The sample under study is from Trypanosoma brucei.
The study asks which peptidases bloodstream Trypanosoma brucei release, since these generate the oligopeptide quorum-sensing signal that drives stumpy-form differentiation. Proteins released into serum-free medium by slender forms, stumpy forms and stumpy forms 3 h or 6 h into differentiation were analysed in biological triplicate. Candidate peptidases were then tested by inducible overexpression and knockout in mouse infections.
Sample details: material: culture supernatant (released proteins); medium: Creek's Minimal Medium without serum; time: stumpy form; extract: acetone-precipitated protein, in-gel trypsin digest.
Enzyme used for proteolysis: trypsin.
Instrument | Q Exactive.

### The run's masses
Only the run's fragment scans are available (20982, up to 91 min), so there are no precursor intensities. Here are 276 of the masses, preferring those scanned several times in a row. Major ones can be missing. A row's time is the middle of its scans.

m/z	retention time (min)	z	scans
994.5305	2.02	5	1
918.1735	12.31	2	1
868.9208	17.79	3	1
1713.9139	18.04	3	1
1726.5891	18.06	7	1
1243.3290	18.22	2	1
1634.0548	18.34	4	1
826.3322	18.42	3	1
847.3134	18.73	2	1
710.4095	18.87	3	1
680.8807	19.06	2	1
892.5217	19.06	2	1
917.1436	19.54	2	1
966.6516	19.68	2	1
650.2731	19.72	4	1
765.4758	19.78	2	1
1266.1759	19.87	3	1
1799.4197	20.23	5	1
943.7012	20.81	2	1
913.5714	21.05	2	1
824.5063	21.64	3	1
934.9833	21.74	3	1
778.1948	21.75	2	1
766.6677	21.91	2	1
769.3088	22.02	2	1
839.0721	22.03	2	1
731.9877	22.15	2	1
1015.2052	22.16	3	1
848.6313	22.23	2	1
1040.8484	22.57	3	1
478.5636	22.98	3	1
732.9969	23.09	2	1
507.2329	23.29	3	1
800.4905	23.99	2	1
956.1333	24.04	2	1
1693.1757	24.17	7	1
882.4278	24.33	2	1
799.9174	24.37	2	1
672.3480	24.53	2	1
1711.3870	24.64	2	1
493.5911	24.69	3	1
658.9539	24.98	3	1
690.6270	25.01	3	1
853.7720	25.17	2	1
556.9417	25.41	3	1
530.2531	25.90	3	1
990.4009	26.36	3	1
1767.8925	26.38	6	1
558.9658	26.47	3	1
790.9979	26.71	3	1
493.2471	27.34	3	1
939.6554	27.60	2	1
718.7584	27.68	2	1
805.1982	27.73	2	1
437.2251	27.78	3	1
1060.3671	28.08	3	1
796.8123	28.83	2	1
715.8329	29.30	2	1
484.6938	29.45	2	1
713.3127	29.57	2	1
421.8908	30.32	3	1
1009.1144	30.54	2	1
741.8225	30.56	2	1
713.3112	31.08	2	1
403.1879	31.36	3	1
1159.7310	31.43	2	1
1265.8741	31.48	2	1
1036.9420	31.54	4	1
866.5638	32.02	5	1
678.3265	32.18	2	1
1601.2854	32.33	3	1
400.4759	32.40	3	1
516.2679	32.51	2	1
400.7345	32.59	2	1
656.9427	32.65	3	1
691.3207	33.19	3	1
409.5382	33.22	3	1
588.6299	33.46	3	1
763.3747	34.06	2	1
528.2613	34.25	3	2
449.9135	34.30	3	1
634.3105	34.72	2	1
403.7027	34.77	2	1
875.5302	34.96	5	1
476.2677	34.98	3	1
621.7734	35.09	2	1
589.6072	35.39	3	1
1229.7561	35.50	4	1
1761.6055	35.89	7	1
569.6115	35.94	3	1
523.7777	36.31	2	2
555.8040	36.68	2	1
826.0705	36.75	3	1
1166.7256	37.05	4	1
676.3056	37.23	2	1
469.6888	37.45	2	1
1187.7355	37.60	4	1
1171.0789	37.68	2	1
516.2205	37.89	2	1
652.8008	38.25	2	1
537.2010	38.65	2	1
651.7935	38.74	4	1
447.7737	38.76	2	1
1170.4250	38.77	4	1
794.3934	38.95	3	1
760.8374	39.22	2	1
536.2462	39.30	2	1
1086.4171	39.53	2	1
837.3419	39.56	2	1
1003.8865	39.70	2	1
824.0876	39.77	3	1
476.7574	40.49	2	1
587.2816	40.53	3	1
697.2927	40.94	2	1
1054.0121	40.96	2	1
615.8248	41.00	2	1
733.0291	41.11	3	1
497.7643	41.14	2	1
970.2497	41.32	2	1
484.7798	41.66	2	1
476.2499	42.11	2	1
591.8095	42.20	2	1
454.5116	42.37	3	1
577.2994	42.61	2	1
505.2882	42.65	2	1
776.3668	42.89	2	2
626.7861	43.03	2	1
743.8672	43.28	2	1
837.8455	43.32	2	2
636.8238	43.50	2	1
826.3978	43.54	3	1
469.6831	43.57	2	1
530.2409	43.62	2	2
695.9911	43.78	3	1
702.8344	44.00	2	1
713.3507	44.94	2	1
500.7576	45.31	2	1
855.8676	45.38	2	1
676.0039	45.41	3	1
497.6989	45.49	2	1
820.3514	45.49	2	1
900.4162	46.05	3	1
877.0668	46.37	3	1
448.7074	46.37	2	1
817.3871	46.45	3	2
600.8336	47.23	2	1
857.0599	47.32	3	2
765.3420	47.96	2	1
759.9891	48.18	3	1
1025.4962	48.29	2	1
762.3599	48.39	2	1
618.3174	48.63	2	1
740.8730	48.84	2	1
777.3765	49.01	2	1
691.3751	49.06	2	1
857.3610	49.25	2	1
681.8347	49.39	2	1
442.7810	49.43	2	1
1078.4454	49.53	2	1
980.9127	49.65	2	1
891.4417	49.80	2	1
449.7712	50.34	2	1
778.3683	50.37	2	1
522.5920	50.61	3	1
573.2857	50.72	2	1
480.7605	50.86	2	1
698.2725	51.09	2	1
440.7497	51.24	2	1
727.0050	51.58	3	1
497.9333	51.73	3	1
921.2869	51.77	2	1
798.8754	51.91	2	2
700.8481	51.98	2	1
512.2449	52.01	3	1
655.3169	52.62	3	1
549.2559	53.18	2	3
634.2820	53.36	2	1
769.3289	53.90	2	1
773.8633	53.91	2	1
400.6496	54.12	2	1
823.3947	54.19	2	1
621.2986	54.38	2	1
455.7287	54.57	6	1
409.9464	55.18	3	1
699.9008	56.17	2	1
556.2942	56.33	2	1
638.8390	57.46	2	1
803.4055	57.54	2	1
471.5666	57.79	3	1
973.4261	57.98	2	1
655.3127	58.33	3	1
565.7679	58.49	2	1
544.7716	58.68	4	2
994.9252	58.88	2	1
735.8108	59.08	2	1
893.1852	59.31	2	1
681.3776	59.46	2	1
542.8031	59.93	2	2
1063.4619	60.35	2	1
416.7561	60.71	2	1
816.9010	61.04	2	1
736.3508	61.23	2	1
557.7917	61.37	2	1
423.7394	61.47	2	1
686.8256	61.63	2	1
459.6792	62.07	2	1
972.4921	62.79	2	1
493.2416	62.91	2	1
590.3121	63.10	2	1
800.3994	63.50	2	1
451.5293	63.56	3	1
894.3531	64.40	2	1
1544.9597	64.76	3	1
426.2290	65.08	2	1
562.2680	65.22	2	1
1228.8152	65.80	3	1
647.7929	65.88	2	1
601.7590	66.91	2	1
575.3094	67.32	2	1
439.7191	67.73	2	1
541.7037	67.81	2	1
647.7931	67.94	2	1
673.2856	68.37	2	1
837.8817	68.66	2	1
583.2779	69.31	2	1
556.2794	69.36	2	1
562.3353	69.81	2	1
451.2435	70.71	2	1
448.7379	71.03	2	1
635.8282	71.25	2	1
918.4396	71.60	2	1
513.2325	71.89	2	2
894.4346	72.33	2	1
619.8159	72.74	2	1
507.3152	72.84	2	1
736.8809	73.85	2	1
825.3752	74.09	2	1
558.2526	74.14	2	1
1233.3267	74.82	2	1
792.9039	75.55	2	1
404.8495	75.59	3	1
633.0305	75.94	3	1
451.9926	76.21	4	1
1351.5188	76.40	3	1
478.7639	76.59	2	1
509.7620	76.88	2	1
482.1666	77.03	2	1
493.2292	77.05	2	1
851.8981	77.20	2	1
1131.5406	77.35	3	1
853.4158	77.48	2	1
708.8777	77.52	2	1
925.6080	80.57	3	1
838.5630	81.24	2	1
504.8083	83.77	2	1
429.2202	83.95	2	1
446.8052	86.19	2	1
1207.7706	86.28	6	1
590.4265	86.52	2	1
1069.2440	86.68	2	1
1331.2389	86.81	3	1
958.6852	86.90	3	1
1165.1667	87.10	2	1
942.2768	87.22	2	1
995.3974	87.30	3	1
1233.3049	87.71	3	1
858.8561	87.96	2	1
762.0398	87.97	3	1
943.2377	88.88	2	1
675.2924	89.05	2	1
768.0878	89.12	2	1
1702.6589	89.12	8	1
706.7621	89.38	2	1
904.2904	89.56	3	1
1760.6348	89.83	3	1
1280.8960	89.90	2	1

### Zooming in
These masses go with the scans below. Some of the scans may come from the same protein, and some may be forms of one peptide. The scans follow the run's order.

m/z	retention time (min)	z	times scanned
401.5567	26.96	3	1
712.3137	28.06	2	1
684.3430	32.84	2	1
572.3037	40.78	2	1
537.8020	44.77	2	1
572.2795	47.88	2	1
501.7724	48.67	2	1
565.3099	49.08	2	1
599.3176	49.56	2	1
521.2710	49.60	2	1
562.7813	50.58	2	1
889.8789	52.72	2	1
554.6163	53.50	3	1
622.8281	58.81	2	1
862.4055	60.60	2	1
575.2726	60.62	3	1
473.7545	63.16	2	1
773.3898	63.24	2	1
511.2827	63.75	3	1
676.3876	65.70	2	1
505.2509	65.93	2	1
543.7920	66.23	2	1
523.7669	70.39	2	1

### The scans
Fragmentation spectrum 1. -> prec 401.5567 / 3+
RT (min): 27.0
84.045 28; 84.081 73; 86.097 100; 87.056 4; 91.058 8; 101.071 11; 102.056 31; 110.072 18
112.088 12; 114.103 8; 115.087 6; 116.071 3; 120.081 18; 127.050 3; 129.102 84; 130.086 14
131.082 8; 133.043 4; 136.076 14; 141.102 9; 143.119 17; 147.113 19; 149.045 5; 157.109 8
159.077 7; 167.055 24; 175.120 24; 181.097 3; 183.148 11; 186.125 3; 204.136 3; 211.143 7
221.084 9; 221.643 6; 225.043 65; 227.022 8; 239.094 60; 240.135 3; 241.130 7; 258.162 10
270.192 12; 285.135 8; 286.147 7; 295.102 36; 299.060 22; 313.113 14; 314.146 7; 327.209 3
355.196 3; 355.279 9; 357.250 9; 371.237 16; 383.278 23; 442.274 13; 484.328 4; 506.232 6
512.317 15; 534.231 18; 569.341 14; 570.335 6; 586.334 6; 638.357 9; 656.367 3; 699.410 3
Matched peaks: none made
Putative IDs: not identified

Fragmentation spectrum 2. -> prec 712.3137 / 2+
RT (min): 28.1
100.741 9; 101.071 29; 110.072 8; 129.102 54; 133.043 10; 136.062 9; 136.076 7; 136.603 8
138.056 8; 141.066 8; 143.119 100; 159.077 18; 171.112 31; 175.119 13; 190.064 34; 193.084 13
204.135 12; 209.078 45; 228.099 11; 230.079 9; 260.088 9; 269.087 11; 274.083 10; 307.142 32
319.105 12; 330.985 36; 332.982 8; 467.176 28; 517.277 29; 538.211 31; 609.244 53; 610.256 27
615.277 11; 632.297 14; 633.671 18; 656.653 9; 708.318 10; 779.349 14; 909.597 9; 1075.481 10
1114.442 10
Matched peaks: 307.142 is y2+ +C(cam)K | 467.176 is y3+ +C(cam) | 538.211 is y4+ +A | 609.244 is y5+ +A | 708.318 is y6+ +V | 779.349 is y7+ +A | 171.112 is b2+ +AV | 129.102 is y1-H2O+ | 143.119 is a2+ | 133.043 is imm C(cam)
Putative IDs: {"AVDNGSTAVAAC(cam)C(cam)K": "90%"}
Protein: Proteasome alpha 7 subunit (Tb03.27F10.710, D6XCY8)

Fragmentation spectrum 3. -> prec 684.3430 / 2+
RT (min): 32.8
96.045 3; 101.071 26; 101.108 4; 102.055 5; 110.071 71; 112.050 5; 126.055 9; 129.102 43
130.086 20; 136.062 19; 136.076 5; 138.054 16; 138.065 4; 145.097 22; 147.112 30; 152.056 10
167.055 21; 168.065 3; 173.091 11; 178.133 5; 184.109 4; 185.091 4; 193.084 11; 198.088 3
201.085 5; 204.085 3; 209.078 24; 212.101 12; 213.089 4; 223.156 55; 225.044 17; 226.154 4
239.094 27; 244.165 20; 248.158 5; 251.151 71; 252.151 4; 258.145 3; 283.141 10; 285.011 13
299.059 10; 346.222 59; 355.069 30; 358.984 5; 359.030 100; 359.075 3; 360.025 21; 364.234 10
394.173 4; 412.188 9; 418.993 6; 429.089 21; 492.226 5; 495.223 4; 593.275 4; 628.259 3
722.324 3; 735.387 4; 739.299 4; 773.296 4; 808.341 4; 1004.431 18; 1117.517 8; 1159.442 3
Matched peaks: 147.112 is y1+ +K | 248.158 is y2+ +T | 492.226 is y4+ +DE | 593.275 is y5+ +T | 722.324 is y6+ +E | 1004.431 is y9+ +PNA | 1117.517 is y10+ +L | 251.151 is b2+ +HL | 364.234 is b3+ +L | 129.102 is y1-H2O+ | 130.086 is y1-NH3+ | 346.222 is b3-H2O+ | 223.156 is a2+ | 283.141 is int. PNA | 101.108 is imm K | 102.055 is imm E | 110.071 is imm H
Putative IDs: {"HLLPNAETDETK": "99%"}
Protein: 14-3-3-like protein, putative (Tb11.02.4700, Q384Y3)

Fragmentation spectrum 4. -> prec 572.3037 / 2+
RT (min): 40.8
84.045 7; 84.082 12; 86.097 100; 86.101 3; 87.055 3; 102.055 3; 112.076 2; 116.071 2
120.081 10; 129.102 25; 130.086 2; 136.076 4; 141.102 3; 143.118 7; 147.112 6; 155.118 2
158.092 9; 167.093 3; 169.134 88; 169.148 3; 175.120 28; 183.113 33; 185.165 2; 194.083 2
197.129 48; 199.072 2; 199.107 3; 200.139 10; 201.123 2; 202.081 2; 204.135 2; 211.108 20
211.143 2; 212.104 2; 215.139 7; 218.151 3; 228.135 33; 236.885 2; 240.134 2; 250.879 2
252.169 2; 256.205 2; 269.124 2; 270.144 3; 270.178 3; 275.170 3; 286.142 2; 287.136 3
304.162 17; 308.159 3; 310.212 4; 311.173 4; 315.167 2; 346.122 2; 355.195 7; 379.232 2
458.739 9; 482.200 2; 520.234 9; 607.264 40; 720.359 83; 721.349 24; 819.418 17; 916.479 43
Matched peaks: 175.120 is y1+ +R | 304.162 is y2+ +E | 520.234 is y4+ +SE | 607.264 is y5+ +S | 720.359 is y6+ +L | 819.418 is y7+ +V | 916.479 is y8+ +P | 458.739 is y8++ | 228.135 is b2+ +LN | 158.092 is y1-NH3+ | 287.136 is y2-NH3+ | 211.108 is b2-NH3+ | 308.159 is b3-NH3+ | 200.139 is a2+ | 169.134 is int. PV-CO | 183.113 is int. LS-H2O | 197.129 is int. PV | 201.123 is int. LS | 212.104 is int. NP | 310.212 is int. PVL | 311.173 is int. NPV | 346.122 is int. SEE | 84.045 is imm E-H2O | 86.097 is imm L/I | 87.055 is imm N | 102.055 is imm E
Putative IDs: {"LNPVLSSEER": "99%"}
Protein: 14-3-3-like protein, putative (Tb11.02.4700, Q384Y3)

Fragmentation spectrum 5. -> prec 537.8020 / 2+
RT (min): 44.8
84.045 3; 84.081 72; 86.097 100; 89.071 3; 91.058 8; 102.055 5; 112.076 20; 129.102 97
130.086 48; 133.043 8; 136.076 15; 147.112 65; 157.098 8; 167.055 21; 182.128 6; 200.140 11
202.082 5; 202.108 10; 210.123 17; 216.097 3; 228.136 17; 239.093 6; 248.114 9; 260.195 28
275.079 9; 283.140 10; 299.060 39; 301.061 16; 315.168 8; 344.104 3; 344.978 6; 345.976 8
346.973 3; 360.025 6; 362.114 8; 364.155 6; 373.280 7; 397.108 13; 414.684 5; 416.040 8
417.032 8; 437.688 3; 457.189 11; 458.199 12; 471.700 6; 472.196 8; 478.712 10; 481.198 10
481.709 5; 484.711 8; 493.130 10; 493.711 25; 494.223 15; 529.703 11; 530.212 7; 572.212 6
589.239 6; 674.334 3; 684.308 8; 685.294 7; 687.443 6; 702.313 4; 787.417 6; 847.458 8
Matched peaks: 147.112 is y1+ +K | 260.195 is y2+ +L | 373.280 is y3+ +L | 687.443 is y6+ +NSL | 847.458 is y7+ +C(cam) | 157.098 is b1+ +(fo)-K | 228.136 is b2+ +A | 589.239 is b5+ +C(cam)NS | 702.313 is b6+ +L | 130.086 is y1-NH3+ | 210.123 is b2-H2O+ | 572.212 is b5-NH3+ | 684.308 is b6-H2O+ | 685.294 is b6-NH3+ | 129.102 is a1+ | 200.140 is a2+ | 202.082 is int. NS | 275.079 is int. C(cam)N | 315.168 is int. NSL | 344.104 is int. C(cam)NS-H2O | 362.114 is int. C(cam)NS | 84.081 is imm K-NH3 | 86.097 is imm L/I | 133.043 is imm C(cam)
Putative IDs: {"(fo)-KAC(cam)NSLLLK": "85%"}
Protein: phosphopyruvate hydratase (Tb10.70.4740, Q38BV6)

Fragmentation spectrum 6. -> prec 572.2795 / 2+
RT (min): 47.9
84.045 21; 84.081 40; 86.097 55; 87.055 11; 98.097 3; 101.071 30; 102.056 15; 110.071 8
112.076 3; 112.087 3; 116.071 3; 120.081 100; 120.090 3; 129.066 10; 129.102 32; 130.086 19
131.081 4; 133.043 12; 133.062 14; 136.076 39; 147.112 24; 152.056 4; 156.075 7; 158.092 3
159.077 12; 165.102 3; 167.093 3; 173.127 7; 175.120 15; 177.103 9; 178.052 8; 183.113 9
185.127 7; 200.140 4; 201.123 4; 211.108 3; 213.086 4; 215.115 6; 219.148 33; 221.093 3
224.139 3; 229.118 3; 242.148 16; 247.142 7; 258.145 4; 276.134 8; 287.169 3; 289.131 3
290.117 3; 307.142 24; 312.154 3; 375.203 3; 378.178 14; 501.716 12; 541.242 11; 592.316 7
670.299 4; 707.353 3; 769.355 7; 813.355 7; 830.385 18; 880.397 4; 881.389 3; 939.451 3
Matched peaks: 147.112 is y1+ +K | 307.142 is y2+ +C(cam) | 378.178 is y3+ +A | 541.242 is y4+ +Y | 769.355 is y6+ +VE | 247.142 is b2+ +VF | 375.203 is b3+ +Q | 129.102 is y1-H2O+ | 130.086 is y1-NH3+ | 289.131 is y2-H2O+ | 290.117 is y2-NH3+ | 880.397 is y7-NH3+ | 219.148 is a2+ | 84.045 is imm E-H2O | 84.081 is imm K-NH3 | 101.071 is imm Q | 102.056 is imm E | 120.081 is imm F | 133.043 is imm C(cam) | 136.076 is imm Y
Putative IDs: {"VFQVEYAC(cam)K": "99%"}
Protein: Proteasome alpha 7 subunit (Tb03.27F10.710, D6XCY8)

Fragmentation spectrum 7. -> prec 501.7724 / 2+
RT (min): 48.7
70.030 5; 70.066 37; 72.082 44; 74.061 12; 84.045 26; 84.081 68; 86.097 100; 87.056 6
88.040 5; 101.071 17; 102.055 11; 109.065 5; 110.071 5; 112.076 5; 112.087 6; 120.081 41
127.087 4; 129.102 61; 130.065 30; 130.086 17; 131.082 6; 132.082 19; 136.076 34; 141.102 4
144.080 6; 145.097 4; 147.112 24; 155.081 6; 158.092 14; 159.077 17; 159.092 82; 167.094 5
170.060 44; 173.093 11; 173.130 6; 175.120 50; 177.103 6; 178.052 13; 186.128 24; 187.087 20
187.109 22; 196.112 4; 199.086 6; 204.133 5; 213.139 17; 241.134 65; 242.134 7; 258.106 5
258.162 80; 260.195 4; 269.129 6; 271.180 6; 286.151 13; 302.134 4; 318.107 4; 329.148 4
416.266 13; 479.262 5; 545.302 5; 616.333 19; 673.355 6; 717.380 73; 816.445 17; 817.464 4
Matched peaks: 175.120 is y1+ +R | 545.302 is y4+ +EQL | 616.333 is y5+ +A | 717.380 is y6+ +T | 816.445 is y7+ +V | 286.151 is b2+ +WV | 158.092 is y1-NH3+ | 258.162 is a2+ | 72.082 is imm V | 86.097 is imm L/I | 101.071 is imm Q | 159.092 is imm W
Putative IDs: {"WVTAEQLR": "99%"}
Protein: phosphopyruvate hydratase (Tb10.70.4740, Q38BV6)

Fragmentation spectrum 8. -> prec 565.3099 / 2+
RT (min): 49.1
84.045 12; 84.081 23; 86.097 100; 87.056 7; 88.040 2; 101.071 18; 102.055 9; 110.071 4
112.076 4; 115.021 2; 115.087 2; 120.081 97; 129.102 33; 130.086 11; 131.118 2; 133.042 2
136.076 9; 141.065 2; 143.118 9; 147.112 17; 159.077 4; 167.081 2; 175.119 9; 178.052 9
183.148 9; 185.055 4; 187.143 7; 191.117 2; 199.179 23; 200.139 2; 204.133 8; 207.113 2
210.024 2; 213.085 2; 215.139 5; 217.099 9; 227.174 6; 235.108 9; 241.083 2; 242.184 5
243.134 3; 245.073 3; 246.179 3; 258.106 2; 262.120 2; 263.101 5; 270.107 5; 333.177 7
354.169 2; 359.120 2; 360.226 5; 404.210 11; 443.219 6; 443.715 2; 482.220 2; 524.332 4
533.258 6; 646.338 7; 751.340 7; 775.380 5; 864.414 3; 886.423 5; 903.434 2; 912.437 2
Matched peaks: 147.112 is y1+ +K | 333.177 is y3+ +GE | 404.210 is y4+ +A | 533.258 is y5+ +E | 646.338 is y6+ +L | 775.380 is y7+ +E | 903.434 is y8+ +Q | 227.174 is b2+ +LL | 129.102 is y1-H2O+ | 130.086 is y1-NH3+ | 886.423 is y8-NH3+ | 443.219 is y8-H2O++ | 443.715 is y8-NH3++ | 199.179 is a2+ | 258.106 is int. EAG | 84.045 is imm E-H2O | 84.081 is imm K-NH3 | 86.097 is imm L/I | 101.071 is imm Q | 102.055 is imm E
Putative IDs: {"LLQELEAGEK": "99%"}
Protein: Ubiquitin-conjugating enzyme, putative (Tb11.02.0815, Q386I0)

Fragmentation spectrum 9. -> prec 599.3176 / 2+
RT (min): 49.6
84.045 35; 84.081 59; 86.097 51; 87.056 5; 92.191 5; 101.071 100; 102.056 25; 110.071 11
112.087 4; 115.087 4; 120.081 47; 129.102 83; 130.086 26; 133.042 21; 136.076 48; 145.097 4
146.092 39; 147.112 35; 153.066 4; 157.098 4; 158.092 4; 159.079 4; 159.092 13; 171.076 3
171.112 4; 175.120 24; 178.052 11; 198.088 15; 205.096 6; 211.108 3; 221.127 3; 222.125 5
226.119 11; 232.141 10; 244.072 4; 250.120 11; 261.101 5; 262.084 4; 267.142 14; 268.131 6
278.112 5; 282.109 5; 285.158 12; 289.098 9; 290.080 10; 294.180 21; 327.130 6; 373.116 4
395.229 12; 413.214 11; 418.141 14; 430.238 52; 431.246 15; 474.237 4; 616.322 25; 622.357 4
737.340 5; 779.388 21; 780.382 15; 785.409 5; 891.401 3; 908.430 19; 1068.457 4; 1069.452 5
Matched peaks: 147.112 is y1+ +K | 294.180 is y2+ +F | 395.229 is y3+ +T | 622.357 is y5+ +NL | 785.409 is y6+ +Y | 157.098 is b1+ +(fo)-K | 285.158 is b2+ +Q | 413.214 is b3+ +Q | 130.086 is y1-NH3+ | 267.142 is b2-H2O+ | 268.131 is b2-NH3+ | 129.102 is a1+ | 84.045 is imm Q-NH3 | 84.081 is imm K-NH3 | 86.097 is imm L/I | 87.056 is imm N | 101.071 is imm Q | 120.081 is imm F | 136.076 is imm Y
Putative IDs: {"(fo)-KQQYNLTFK": "60%"}
Protein: phosphopyruvate hydratase (Tb10.70.4740, Q38BV6), if the peptide is right

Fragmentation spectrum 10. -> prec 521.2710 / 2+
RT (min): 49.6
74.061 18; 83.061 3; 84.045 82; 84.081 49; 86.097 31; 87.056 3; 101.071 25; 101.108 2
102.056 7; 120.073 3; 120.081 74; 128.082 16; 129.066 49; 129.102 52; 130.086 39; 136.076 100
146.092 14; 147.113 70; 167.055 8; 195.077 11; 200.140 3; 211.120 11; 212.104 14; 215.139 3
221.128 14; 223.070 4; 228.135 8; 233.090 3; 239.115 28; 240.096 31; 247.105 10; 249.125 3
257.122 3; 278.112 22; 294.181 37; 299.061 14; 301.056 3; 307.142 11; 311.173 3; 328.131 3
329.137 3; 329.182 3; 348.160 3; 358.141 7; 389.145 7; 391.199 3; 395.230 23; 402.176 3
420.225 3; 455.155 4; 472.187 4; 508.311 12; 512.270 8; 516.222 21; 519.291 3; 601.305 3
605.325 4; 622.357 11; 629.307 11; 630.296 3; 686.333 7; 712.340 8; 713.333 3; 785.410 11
Matched peaks: 147.113 is y1+ +K | 294.181 is y2+ +F | 395.230 is y3+ +T | 508.311 is y4+ +L | 622.357 is y5+ +N | 785.410 is y6+ +Y | 257.122 is b2+ +QQ | 129.102 is y1-H2O+ | 130.086 is y1-NH3+ | 605.325 is y5-NH3+ | 239.115 is b2-H2O+ | 240.096 is b2-NH3+ | 402.176 is b3-H2O+ | 516.222 is b4-H2O+ | 629.307 is b5-H2O+ | 630.296 is b5-NH3+ | 101.071 is a1+ | 512.270 is p-H2O++ | 200.140 is int. NL-CO | 215.139 is int. LT | 221.128 is int. TF-CO | 228.135 is int. NL | 249.125 is int. TF | 278.112 is int. YN | 311.173 is int. NLT-H2O | 329.182 is int. NLT | 391.199 is int. YNL | 74.061 is imm T | 84.045 is imm Q-NH3 | 84.081 is imm K-NH3 | 86.097 is imm L/I | 87.056 is imm N | 101.108 is imm K | 120.081 is imm F | 136.076 is imm Y
Putative IDs: {"QQYNLTFK": "99%"}
Protein: phosphopyruvate hydratase (Tb10.70.4740, Q38BV6)

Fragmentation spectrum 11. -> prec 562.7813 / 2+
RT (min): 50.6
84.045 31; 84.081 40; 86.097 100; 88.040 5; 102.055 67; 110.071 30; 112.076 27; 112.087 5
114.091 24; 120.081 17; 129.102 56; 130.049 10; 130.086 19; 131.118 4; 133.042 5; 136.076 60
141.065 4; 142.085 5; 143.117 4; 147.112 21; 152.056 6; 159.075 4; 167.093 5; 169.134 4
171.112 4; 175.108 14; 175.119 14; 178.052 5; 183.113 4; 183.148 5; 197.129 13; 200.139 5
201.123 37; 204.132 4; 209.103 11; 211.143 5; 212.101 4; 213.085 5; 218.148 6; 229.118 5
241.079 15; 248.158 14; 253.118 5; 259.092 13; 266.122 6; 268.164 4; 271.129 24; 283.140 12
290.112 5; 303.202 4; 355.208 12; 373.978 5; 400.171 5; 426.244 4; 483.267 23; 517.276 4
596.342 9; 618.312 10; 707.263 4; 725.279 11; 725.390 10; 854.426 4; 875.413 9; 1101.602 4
Matched peaks: 147.112 is y1+ +K | 218.148 is y2+ +A | 355.208 is y3+ +H | 426.244 is y4+ +A | 483.267 is y5+ +G | 596.342 is y6+ +L | 725.390 is y7+ +E | 854.426 is y8+ +E | 142.085 is b1+ +(fo)-I | 271.129 is b2+ +E | 400.171 is b3+ +E | 129.102 is y1-H2O+ | 130.086 is y1-NH3+ | 200.139 is y2-H2O+ | 201.123 is y2-NH3+ | 253.118 is b2-H2O+ | 114.091 is a1+ | 266.122 is int. GAH | 84.045 is imm E-H2O | 84.081 is imm K-NH3 | 86.097 is imm L/I | 102.055 is imm E | 110.071 is imm H
Putative IDs: {"(fo)-IEEELGAHAK": "90%"}
Protein: phosphopyruvate hydratase (Tb10.70.4740, Q38BV6)

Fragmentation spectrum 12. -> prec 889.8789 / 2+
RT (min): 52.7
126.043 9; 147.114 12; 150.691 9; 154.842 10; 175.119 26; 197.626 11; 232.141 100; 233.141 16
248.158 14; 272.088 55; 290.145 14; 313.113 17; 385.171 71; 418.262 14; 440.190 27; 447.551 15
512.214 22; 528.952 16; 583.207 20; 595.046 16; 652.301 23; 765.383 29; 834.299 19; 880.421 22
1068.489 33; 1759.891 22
Matched peaks: 175.119 is y1+ +R | 232.141 is y2+ +G | 652.301 is y6+ | 765.383 is y7+ +I | 880.421 is y8+ +D | 1068.489 is y10+ +ST | 583.207 is b6+ | 313.113 is b4-H2O+
Putative IDs: {"(ac)-SGSGHDQSTDIFSADGR": "90%"}
Protein: Proteasome alpha 7 subunit (Tb03.27F10.710, D6XCY8)

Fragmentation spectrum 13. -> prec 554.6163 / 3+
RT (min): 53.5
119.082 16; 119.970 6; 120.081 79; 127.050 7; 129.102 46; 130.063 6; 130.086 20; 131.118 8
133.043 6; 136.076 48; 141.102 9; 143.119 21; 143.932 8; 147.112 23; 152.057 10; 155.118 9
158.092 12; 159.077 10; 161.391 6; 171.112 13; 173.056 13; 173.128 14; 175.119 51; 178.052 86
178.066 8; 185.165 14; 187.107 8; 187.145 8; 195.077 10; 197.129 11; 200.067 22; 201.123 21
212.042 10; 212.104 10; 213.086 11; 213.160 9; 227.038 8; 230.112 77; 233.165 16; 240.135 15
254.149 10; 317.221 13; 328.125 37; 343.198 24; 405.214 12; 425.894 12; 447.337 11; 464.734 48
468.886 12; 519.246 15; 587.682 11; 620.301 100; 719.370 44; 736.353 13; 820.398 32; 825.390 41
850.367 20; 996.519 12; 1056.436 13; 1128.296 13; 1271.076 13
Matched peaks: 175.119 is y1+ +R | 405.214 is y3+ +TE | 620.301 is y5+ +TN | 719.370 is y6+ +V | 230.112 is b2+ +TQ | 343.198 is b3+ +I | 158.092 is y1-NH3+ | 212.104 is b2-H2O+ | 213.086 is b2-NH3+
Putative IDs: {"TQIVGDDLTVTNTER": "99%"}
Protein: phosphopyruvate hydratase (Tb10.70.4740, Q38BV6)

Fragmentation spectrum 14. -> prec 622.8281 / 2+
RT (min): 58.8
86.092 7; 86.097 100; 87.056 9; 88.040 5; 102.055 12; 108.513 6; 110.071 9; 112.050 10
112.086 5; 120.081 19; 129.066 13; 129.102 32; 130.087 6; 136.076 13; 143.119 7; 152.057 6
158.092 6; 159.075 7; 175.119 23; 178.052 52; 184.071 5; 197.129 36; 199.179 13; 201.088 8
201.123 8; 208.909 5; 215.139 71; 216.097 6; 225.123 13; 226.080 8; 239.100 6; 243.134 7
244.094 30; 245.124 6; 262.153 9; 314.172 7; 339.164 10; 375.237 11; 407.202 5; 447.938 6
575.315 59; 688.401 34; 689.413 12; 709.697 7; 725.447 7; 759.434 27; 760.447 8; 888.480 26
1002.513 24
Matched peaks: 175.119 is y1+ +R | 262.153 is y2+ +S | 375.237 is y3+ +I | 575.315 is y5+ +AE | 688.401 is y6+ +L | 759.434 is y7+ +A | 888.480 is y8+ +E | 1002.513 is y9+ +N | 243.134 is b2+ +EI | 158.092 is y1-NH3+ | 245.124 is y2-NH3+ | 225.123 is b2-H2O+ | 339.164 is b3-H2O+ | 102.055 is a1+ | 215.139 is a2+ | 201.088 is int. EA | 201.123 is int. IS | 216.097 is int. NE-CO | 226.080 is int. NE-H2O | 244.094 is int. NE | 314.172 is int. EAL | 86.097 is imm L/I | 87.056 is imm N | 112.086 is imm R-NH3
Putative IDs: {"EINEALAEISR": "99%"}
Protein: Retrotransposon hot spot (RHS) protein, putative (3B10.155, Q584M9)

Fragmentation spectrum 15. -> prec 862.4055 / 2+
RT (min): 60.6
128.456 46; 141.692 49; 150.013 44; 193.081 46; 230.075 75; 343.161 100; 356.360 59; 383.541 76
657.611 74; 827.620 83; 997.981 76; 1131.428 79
Matched peaks: 230.075 is b2+ +DN | 343.161 is b3+ +L
Putative IDs: {"DNLALWTEDAHPEGR": "60%"}
Protein: 14-3-3-like protein, putative (Tb11.02.4700, Q384Y3), if the peptide is right

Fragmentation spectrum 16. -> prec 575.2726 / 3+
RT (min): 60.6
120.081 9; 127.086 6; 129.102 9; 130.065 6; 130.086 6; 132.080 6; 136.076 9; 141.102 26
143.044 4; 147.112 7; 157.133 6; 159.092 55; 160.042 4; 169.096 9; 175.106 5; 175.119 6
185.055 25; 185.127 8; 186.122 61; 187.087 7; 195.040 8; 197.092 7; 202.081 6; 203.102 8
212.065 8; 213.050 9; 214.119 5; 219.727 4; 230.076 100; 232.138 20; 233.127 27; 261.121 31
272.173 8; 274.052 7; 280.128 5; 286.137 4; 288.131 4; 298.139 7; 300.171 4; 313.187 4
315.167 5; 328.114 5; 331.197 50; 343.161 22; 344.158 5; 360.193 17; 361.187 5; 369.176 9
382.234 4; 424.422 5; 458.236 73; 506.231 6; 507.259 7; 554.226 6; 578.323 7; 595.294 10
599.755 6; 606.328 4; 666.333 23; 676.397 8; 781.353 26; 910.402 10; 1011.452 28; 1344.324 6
Matched peaks: 175.119 is y1+ +R | 232.138 is y2+ +G | 361.187 is y3+ +E | 458.236 is y4+ +P | 595.294 is y5+ +H | 666.333 is y6+ +A | 781.353 is y7+ +D | 910.402 is y8+ +E | 1011.452 is y9+ +T | 506.231 is y9++ | 230.076 is b2+ +DN | 343.161 is b3+ +L | 344.158 is y3-NH3+ | 212.065 is b2-H2O+ | 213.050 is b2-NH3+ | 202.081 is a2+ | 315.167 is a3+ | 157.133 is int. LA-CO | 185.127 is int. LA | 300.171 is int. LW | 159.092 is imm W
Putative IDs: {"DNLALWTEDAHPEGR": "99%"}
Protein: 14-3-3-like protein, putative (Tb11.02.4700, Q384Y3)

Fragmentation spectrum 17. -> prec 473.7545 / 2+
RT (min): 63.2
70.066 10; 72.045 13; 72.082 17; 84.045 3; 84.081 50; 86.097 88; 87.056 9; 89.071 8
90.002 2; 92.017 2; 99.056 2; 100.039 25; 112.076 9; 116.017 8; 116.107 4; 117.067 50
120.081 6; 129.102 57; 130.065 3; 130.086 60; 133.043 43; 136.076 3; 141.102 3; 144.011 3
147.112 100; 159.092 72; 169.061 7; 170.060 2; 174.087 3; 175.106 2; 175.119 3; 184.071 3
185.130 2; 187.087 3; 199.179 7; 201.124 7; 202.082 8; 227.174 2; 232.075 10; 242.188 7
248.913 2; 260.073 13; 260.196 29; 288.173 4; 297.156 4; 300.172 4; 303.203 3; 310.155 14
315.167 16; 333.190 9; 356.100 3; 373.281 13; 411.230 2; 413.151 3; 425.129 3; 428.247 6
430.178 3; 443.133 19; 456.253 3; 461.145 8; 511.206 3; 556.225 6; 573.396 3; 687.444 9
Relative to scan 5, the neutral mass is about 128.10 Da lighter. The peaks in common include that scan's y1+, y2+, y3+ and y6+. Shifted by that mass: scan 5's b2+ to 100.039 (b1+ here), b5+ to 461.145 (b4+ here).
Matched peaks: 147.112 is y1+ +K | 260.196 is y2+ +L | 373.281 is y3+ +L | 573.396 is y5+ +SL | 687.444 is y6+ +N | 100.039 is b1+ +(fo)-A | 260.073 is b2+ +C(cam) | 461.145 is b4+ +NS | 129.102 is y1-H2O+ | 130.086 is y1-NH3+ | 242.188 is y2-H2O+ | 356.100 is b3-H2O+ | 443.133 is b4-H2O+ | 556.225 is b5-H2O+ | 72.045 is a1+ | 232.075 is a2+ | 174.087 is int. NS-CO | 184.071 is int. NS-H2O | 199.179 is int. LL-CO | 201.124 is int. SL | 202.082 is int. NS | 227.174 is int. LL | 297.156 is int. NSL-H2O | 315.167 is int. NSL | 428.247 is int. NSLL | 84.081 is imm K-NH3 | 86.097 is imm L/I | 87.056 is imm N | 133.043 is imm C(cam)
Putative IDs: {"(fo)-AC(cam)NSLLLK": "90%"}
Protein: phosphopyruvate hydratase (Tb10.70.4740, Q38BV6)

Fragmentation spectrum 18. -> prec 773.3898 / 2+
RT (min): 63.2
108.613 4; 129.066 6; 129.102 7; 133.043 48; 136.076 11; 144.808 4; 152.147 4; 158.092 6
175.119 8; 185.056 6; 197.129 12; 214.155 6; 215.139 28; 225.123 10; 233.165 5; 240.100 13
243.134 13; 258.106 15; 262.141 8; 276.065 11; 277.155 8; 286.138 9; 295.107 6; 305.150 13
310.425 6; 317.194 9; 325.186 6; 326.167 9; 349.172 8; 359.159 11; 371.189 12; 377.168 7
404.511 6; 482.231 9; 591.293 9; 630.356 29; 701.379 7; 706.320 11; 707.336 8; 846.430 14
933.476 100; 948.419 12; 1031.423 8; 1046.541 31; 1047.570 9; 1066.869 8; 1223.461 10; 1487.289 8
Matched peaks: 175.119 is y1+ +R | 317.194 is y3+ +AA | 630.356 is y6+ +ALE | 846.430 is y8+ +SE | 933.476 is y9+ +S | 1046.541 is y10+ +I | 243.134 is b2+ +EL | 158.092 is y1-NH3+ | 225.123 is b2-H2O+ | 482.231 is b4-H2O+ | 215.139 is a2+ | 240.100 is int. EQ-H2O | 258.106 is int. EQ
Putative IDs: {"ELEQISSEALEAAR": "99%"}
Protein: 60S ribosomal protein L10, putative (Tb09.211.0110, Q38EC5)

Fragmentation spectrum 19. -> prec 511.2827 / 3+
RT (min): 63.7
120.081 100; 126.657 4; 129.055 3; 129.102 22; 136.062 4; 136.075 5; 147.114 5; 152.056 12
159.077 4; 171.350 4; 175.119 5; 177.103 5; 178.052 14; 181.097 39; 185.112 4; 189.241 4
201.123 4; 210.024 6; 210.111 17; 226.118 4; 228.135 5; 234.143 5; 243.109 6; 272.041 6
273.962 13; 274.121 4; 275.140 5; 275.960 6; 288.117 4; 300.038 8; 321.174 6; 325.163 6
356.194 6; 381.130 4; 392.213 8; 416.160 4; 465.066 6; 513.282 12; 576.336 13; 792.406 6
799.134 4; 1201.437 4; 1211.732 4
Matched peaks: 147.114 is y1+ +K | 234.143 is y2+ +S | 321.174 is y3+ +S | 392.213 is y4+ +A | 576.336 is y6+ +AI | 792.406 is y8+ +SE | 228.135 is b2+ +IN | 356.194 is b3+ +Q | 129.102 is y1-H2O+
Putative IDs: {"INQIGTISEAIASSK": "90%"}
Protein: phosphopyruvate hydratase (Tb10.70.4740, Q38BV6)

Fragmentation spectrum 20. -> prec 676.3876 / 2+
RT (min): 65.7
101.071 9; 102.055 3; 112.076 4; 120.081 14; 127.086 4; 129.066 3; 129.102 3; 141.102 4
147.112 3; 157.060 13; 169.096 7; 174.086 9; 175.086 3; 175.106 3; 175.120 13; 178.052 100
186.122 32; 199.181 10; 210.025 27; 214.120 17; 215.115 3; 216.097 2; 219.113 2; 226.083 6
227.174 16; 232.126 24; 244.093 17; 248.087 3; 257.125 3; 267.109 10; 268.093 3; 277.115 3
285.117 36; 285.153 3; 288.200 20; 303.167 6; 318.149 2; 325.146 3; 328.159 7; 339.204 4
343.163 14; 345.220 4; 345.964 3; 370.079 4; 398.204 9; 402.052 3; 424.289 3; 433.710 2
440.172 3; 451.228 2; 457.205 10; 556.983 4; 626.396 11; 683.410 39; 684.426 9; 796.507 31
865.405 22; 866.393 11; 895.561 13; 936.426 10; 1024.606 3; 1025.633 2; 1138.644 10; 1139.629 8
Matched peaks: 175.120 is y1+ +R | 345.220 is y3+ +IG | 626.396 is y6+ +PAL | 683.410 is y7+ +G | 796.507 is y8+ +I | 895.561 is y9+ +V | 1024.606 is y10+ +E | 1138.644 is y11+ +N | 214.120 is b2+ +NV | 328.159 is b3+ +N | 457.205 is b4+ +E | 215.115 is y2-NH3+ | 440.172 is b4-NH3+ | 186.122 is a2+ | 102.055 is imm E
Putative IDs: {"NVNEVIGPALIGR": "99%"}
Protein: phosphopyruvate hydratase (Tb10.70.4740, Q38BV6)

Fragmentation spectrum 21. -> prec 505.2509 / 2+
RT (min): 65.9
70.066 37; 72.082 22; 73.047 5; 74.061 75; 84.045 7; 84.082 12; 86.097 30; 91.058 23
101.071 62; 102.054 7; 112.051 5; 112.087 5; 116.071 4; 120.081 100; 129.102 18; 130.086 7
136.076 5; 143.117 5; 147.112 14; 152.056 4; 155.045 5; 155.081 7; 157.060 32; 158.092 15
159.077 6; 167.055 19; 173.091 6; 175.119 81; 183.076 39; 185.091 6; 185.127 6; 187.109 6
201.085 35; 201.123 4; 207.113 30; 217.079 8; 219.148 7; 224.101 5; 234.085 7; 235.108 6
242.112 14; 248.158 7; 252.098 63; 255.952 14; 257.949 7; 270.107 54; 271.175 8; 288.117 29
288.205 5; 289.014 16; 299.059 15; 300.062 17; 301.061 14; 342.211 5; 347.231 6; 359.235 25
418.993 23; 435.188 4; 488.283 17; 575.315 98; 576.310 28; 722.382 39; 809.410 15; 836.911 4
Matched peaks: 175.119 is y1+ +R | 288.205 is y2+ +L | 359.235 is y3+ +A | 488.283 is y4+ +E | 575.315 is y5+ +S | 722.382 is y6+ +F | 809.410 is y7+ +S | 201.085 is b2+ +(fo)-AT | 288.117 is b3+ +S | 435.188 is b4+ +F | 158.092 is y1-NH3+ | 271.175 is y2-NH3+ | 342.211 is y3-NH3+ | 183.076 is b2-H2O+ | 270.107 is b3-H2O+ | 173.091 is a2+ | 185.127 is int. AL | 207.113 is int. SF-CO | 235.108 is int. SF | 74.061 is imm T | 84.045 is imm E-H2O | 86.097 is imm L/I | 102.054 is imm E | 112.087 is imm R-NH3 | 120.081 is imm F
Putative IDs: {"(fo)-ATSFSEALR": "90%"}
Protein: phosphopyruvate hydratase (Tb10.70.4740, Q38BV6)

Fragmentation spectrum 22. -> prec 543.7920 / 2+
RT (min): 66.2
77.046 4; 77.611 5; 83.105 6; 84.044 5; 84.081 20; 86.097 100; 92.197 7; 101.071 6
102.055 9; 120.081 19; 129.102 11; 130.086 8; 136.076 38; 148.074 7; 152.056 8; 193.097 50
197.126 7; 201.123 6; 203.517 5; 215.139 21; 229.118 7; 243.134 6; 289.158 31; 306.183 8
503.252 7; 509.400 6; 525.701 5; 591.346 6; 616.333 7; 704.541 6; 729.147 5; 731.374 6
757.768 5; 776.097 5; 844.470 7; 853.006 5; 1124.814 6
Matched peaks: 289.158 is y2+ +NR | 503.252 is y4+ +VD | 616.333 is y5+ +I | 243.134 is b2+ +EL | 102.055 is a1+ | 215.139 is a2+ | 84.044 is imm E-H2O | 86.097 is imm L/I
Putative IDs: {"ELLDIVDNR": "98%"}
Protein: ATP-dependent DEAD/H RNA helicase, putative (Tb03.48O8.220, Q582X2)

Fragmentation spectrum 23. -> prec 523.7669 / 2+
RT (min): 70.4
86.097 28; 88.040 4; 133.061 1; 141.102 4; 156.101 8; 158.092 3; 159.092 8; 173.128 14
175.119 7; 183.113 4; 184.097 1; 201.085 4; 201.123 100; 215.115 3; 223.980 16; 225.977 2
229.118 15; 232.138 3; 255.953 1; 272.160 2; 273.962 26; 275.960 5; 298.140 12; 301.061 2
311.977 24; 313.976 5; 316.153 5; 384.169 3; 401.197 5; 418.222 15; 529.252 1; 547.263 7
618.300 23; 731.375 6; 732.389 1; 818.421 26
Matched peaks: 175.119 is y1+ +R | 232.138 is y2+ +G | 418.222 is y3+ +W | 547.263 is y4+ +E | 618.300 is y5+ +A | 731.375 is y6+ +L | 818.421 is y7+ +S | 229.118 is b2+ +DI | 316.153 is b3+ +S | 158.092 is y1-NH3+ | 215.115 is y2-NH3+ | 401.197 is y3-NH3+ | 529.252 is y4-H2O+ | 298.140 is b3-H2O+ | 88.040 is a1+ | 201.123 is a2+ | 201.085 is int. AE | 272.160 is int. SLA | 86.097 is imm L/I | 159.092 is imm W
Putative IDs: {"DISLAEWGR": "99%"}
Protein: Adenosylhomocysteinase (Tb11.01.1350, Q383X0)

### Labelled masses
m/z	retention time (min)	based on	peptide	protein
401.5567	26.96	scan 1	unassigned	-
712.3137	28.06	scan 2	AVDNGSTAVAAC(cam)C(cam)K	Tb03.27F10.710
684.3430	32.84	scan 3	HLLPNAETDETK	14-3-3-like protein, putative (Q384Y3)
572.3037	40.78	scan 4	LNPVLSSEER	14-3-3-like protein, putative (Q384Y3)
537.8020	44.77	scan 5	(fo)-KAC(cam)NSLLLK	phosphopyruvate hydratase (Q38BV6)
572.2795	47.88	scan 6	VFQVEYAC(cam)K	Tb03.27F10.710
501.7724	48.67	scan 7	WVTAEQLR	phosphopyruvate hydratase (Q38BV6)
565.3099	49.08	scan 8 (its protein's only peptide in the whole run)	LLQELEAGEK	Ubiquitin-conjugating enzyme, putative (Q386I0) (rests on one peptide)
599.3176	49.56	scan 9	(fo)-KQQYNLTFK (uncertain)	phosphopyruvate hydratase (Q38BV6), if the peptide is right
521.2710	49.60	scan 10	QQYNLTFK	phosphopyruvate hydratase (Q38BV6)
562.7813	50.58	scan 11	(fo)-IEEELGAHAK	phosphopyruvate hydratase (Q38BV6)
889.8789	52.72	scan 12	(ac)-SGSGHDQSTDIFSADGR	Tb03.27F10.710
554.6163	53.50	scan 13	TQIVGDDLTVTNTER	phosphopyruvate hydratase (Q38BV6)
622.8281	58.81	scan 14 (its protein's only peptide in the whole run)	EINEALAEISR	3B10.155 (rests on one peptide)
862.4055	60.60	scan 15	DNLALWTEDAHPEGR (uncertain)	14-3-3-like protein, putative (Q384Y3), if the peptide is right
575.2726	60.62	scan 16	DNLALWTEDAHPEGR	14-3-3-like protein, putative (Q384Y3)
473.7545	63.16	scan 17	(fo)-AC(cam)NSLLLK	phosphopyruvate hydratase (Q38BV6)
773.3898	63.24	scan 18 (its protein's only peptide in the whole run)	ELEQISSEALEAAR	60S ribosomal protein L10, putative (Q38EC5) (rests on one peptide)
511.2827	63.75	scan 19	INQIGTISEAIASSK	phosphopyruvate hydratase (Q38BV6)
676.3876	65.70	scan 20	NVNEVIGPALIGR	phosphopyruvate hydratase (Q38BV6)
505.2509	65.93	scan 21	(fo)-ATSFSEALR	phosphopyruvate hydratase (Q38BV6)
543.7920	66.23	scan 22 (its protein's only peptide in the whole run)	ELLDIVDNR	Tb03.48O8.220 (rests on one peptide)
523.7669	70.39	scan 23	DISLAEWGR	Adenosylhomocysteinase (Q383X0)

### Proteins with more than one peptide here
- Scans 2, 6 and 12: 3 peptides of Proteasome alpha 7 subunit (Tb03.27F10.710, D6XCY8). These scans cover residues 2-41 of its 237 residues.
- Scans 3, 4 and 16: 3 peptides of 14-3-3-like protein, putative (Tb11.02.4700, Q384Y3). These scans cover residues 39-48, 112-123 and 228-242 of its 252 residues. Scan 15 may belong here too.
- Scans 5, 7, 10, 11, 13, 17, 19, 20 and 21: 9 peptides of phosphopyruvate hydratase (Tb10.70.4740, Q38BV6). These scans cover residues 68-80, 173-181, 255-262, 268-275, 313-327, 335-358 and 413-422 of its 429 residues. Scan 9 may belong here too.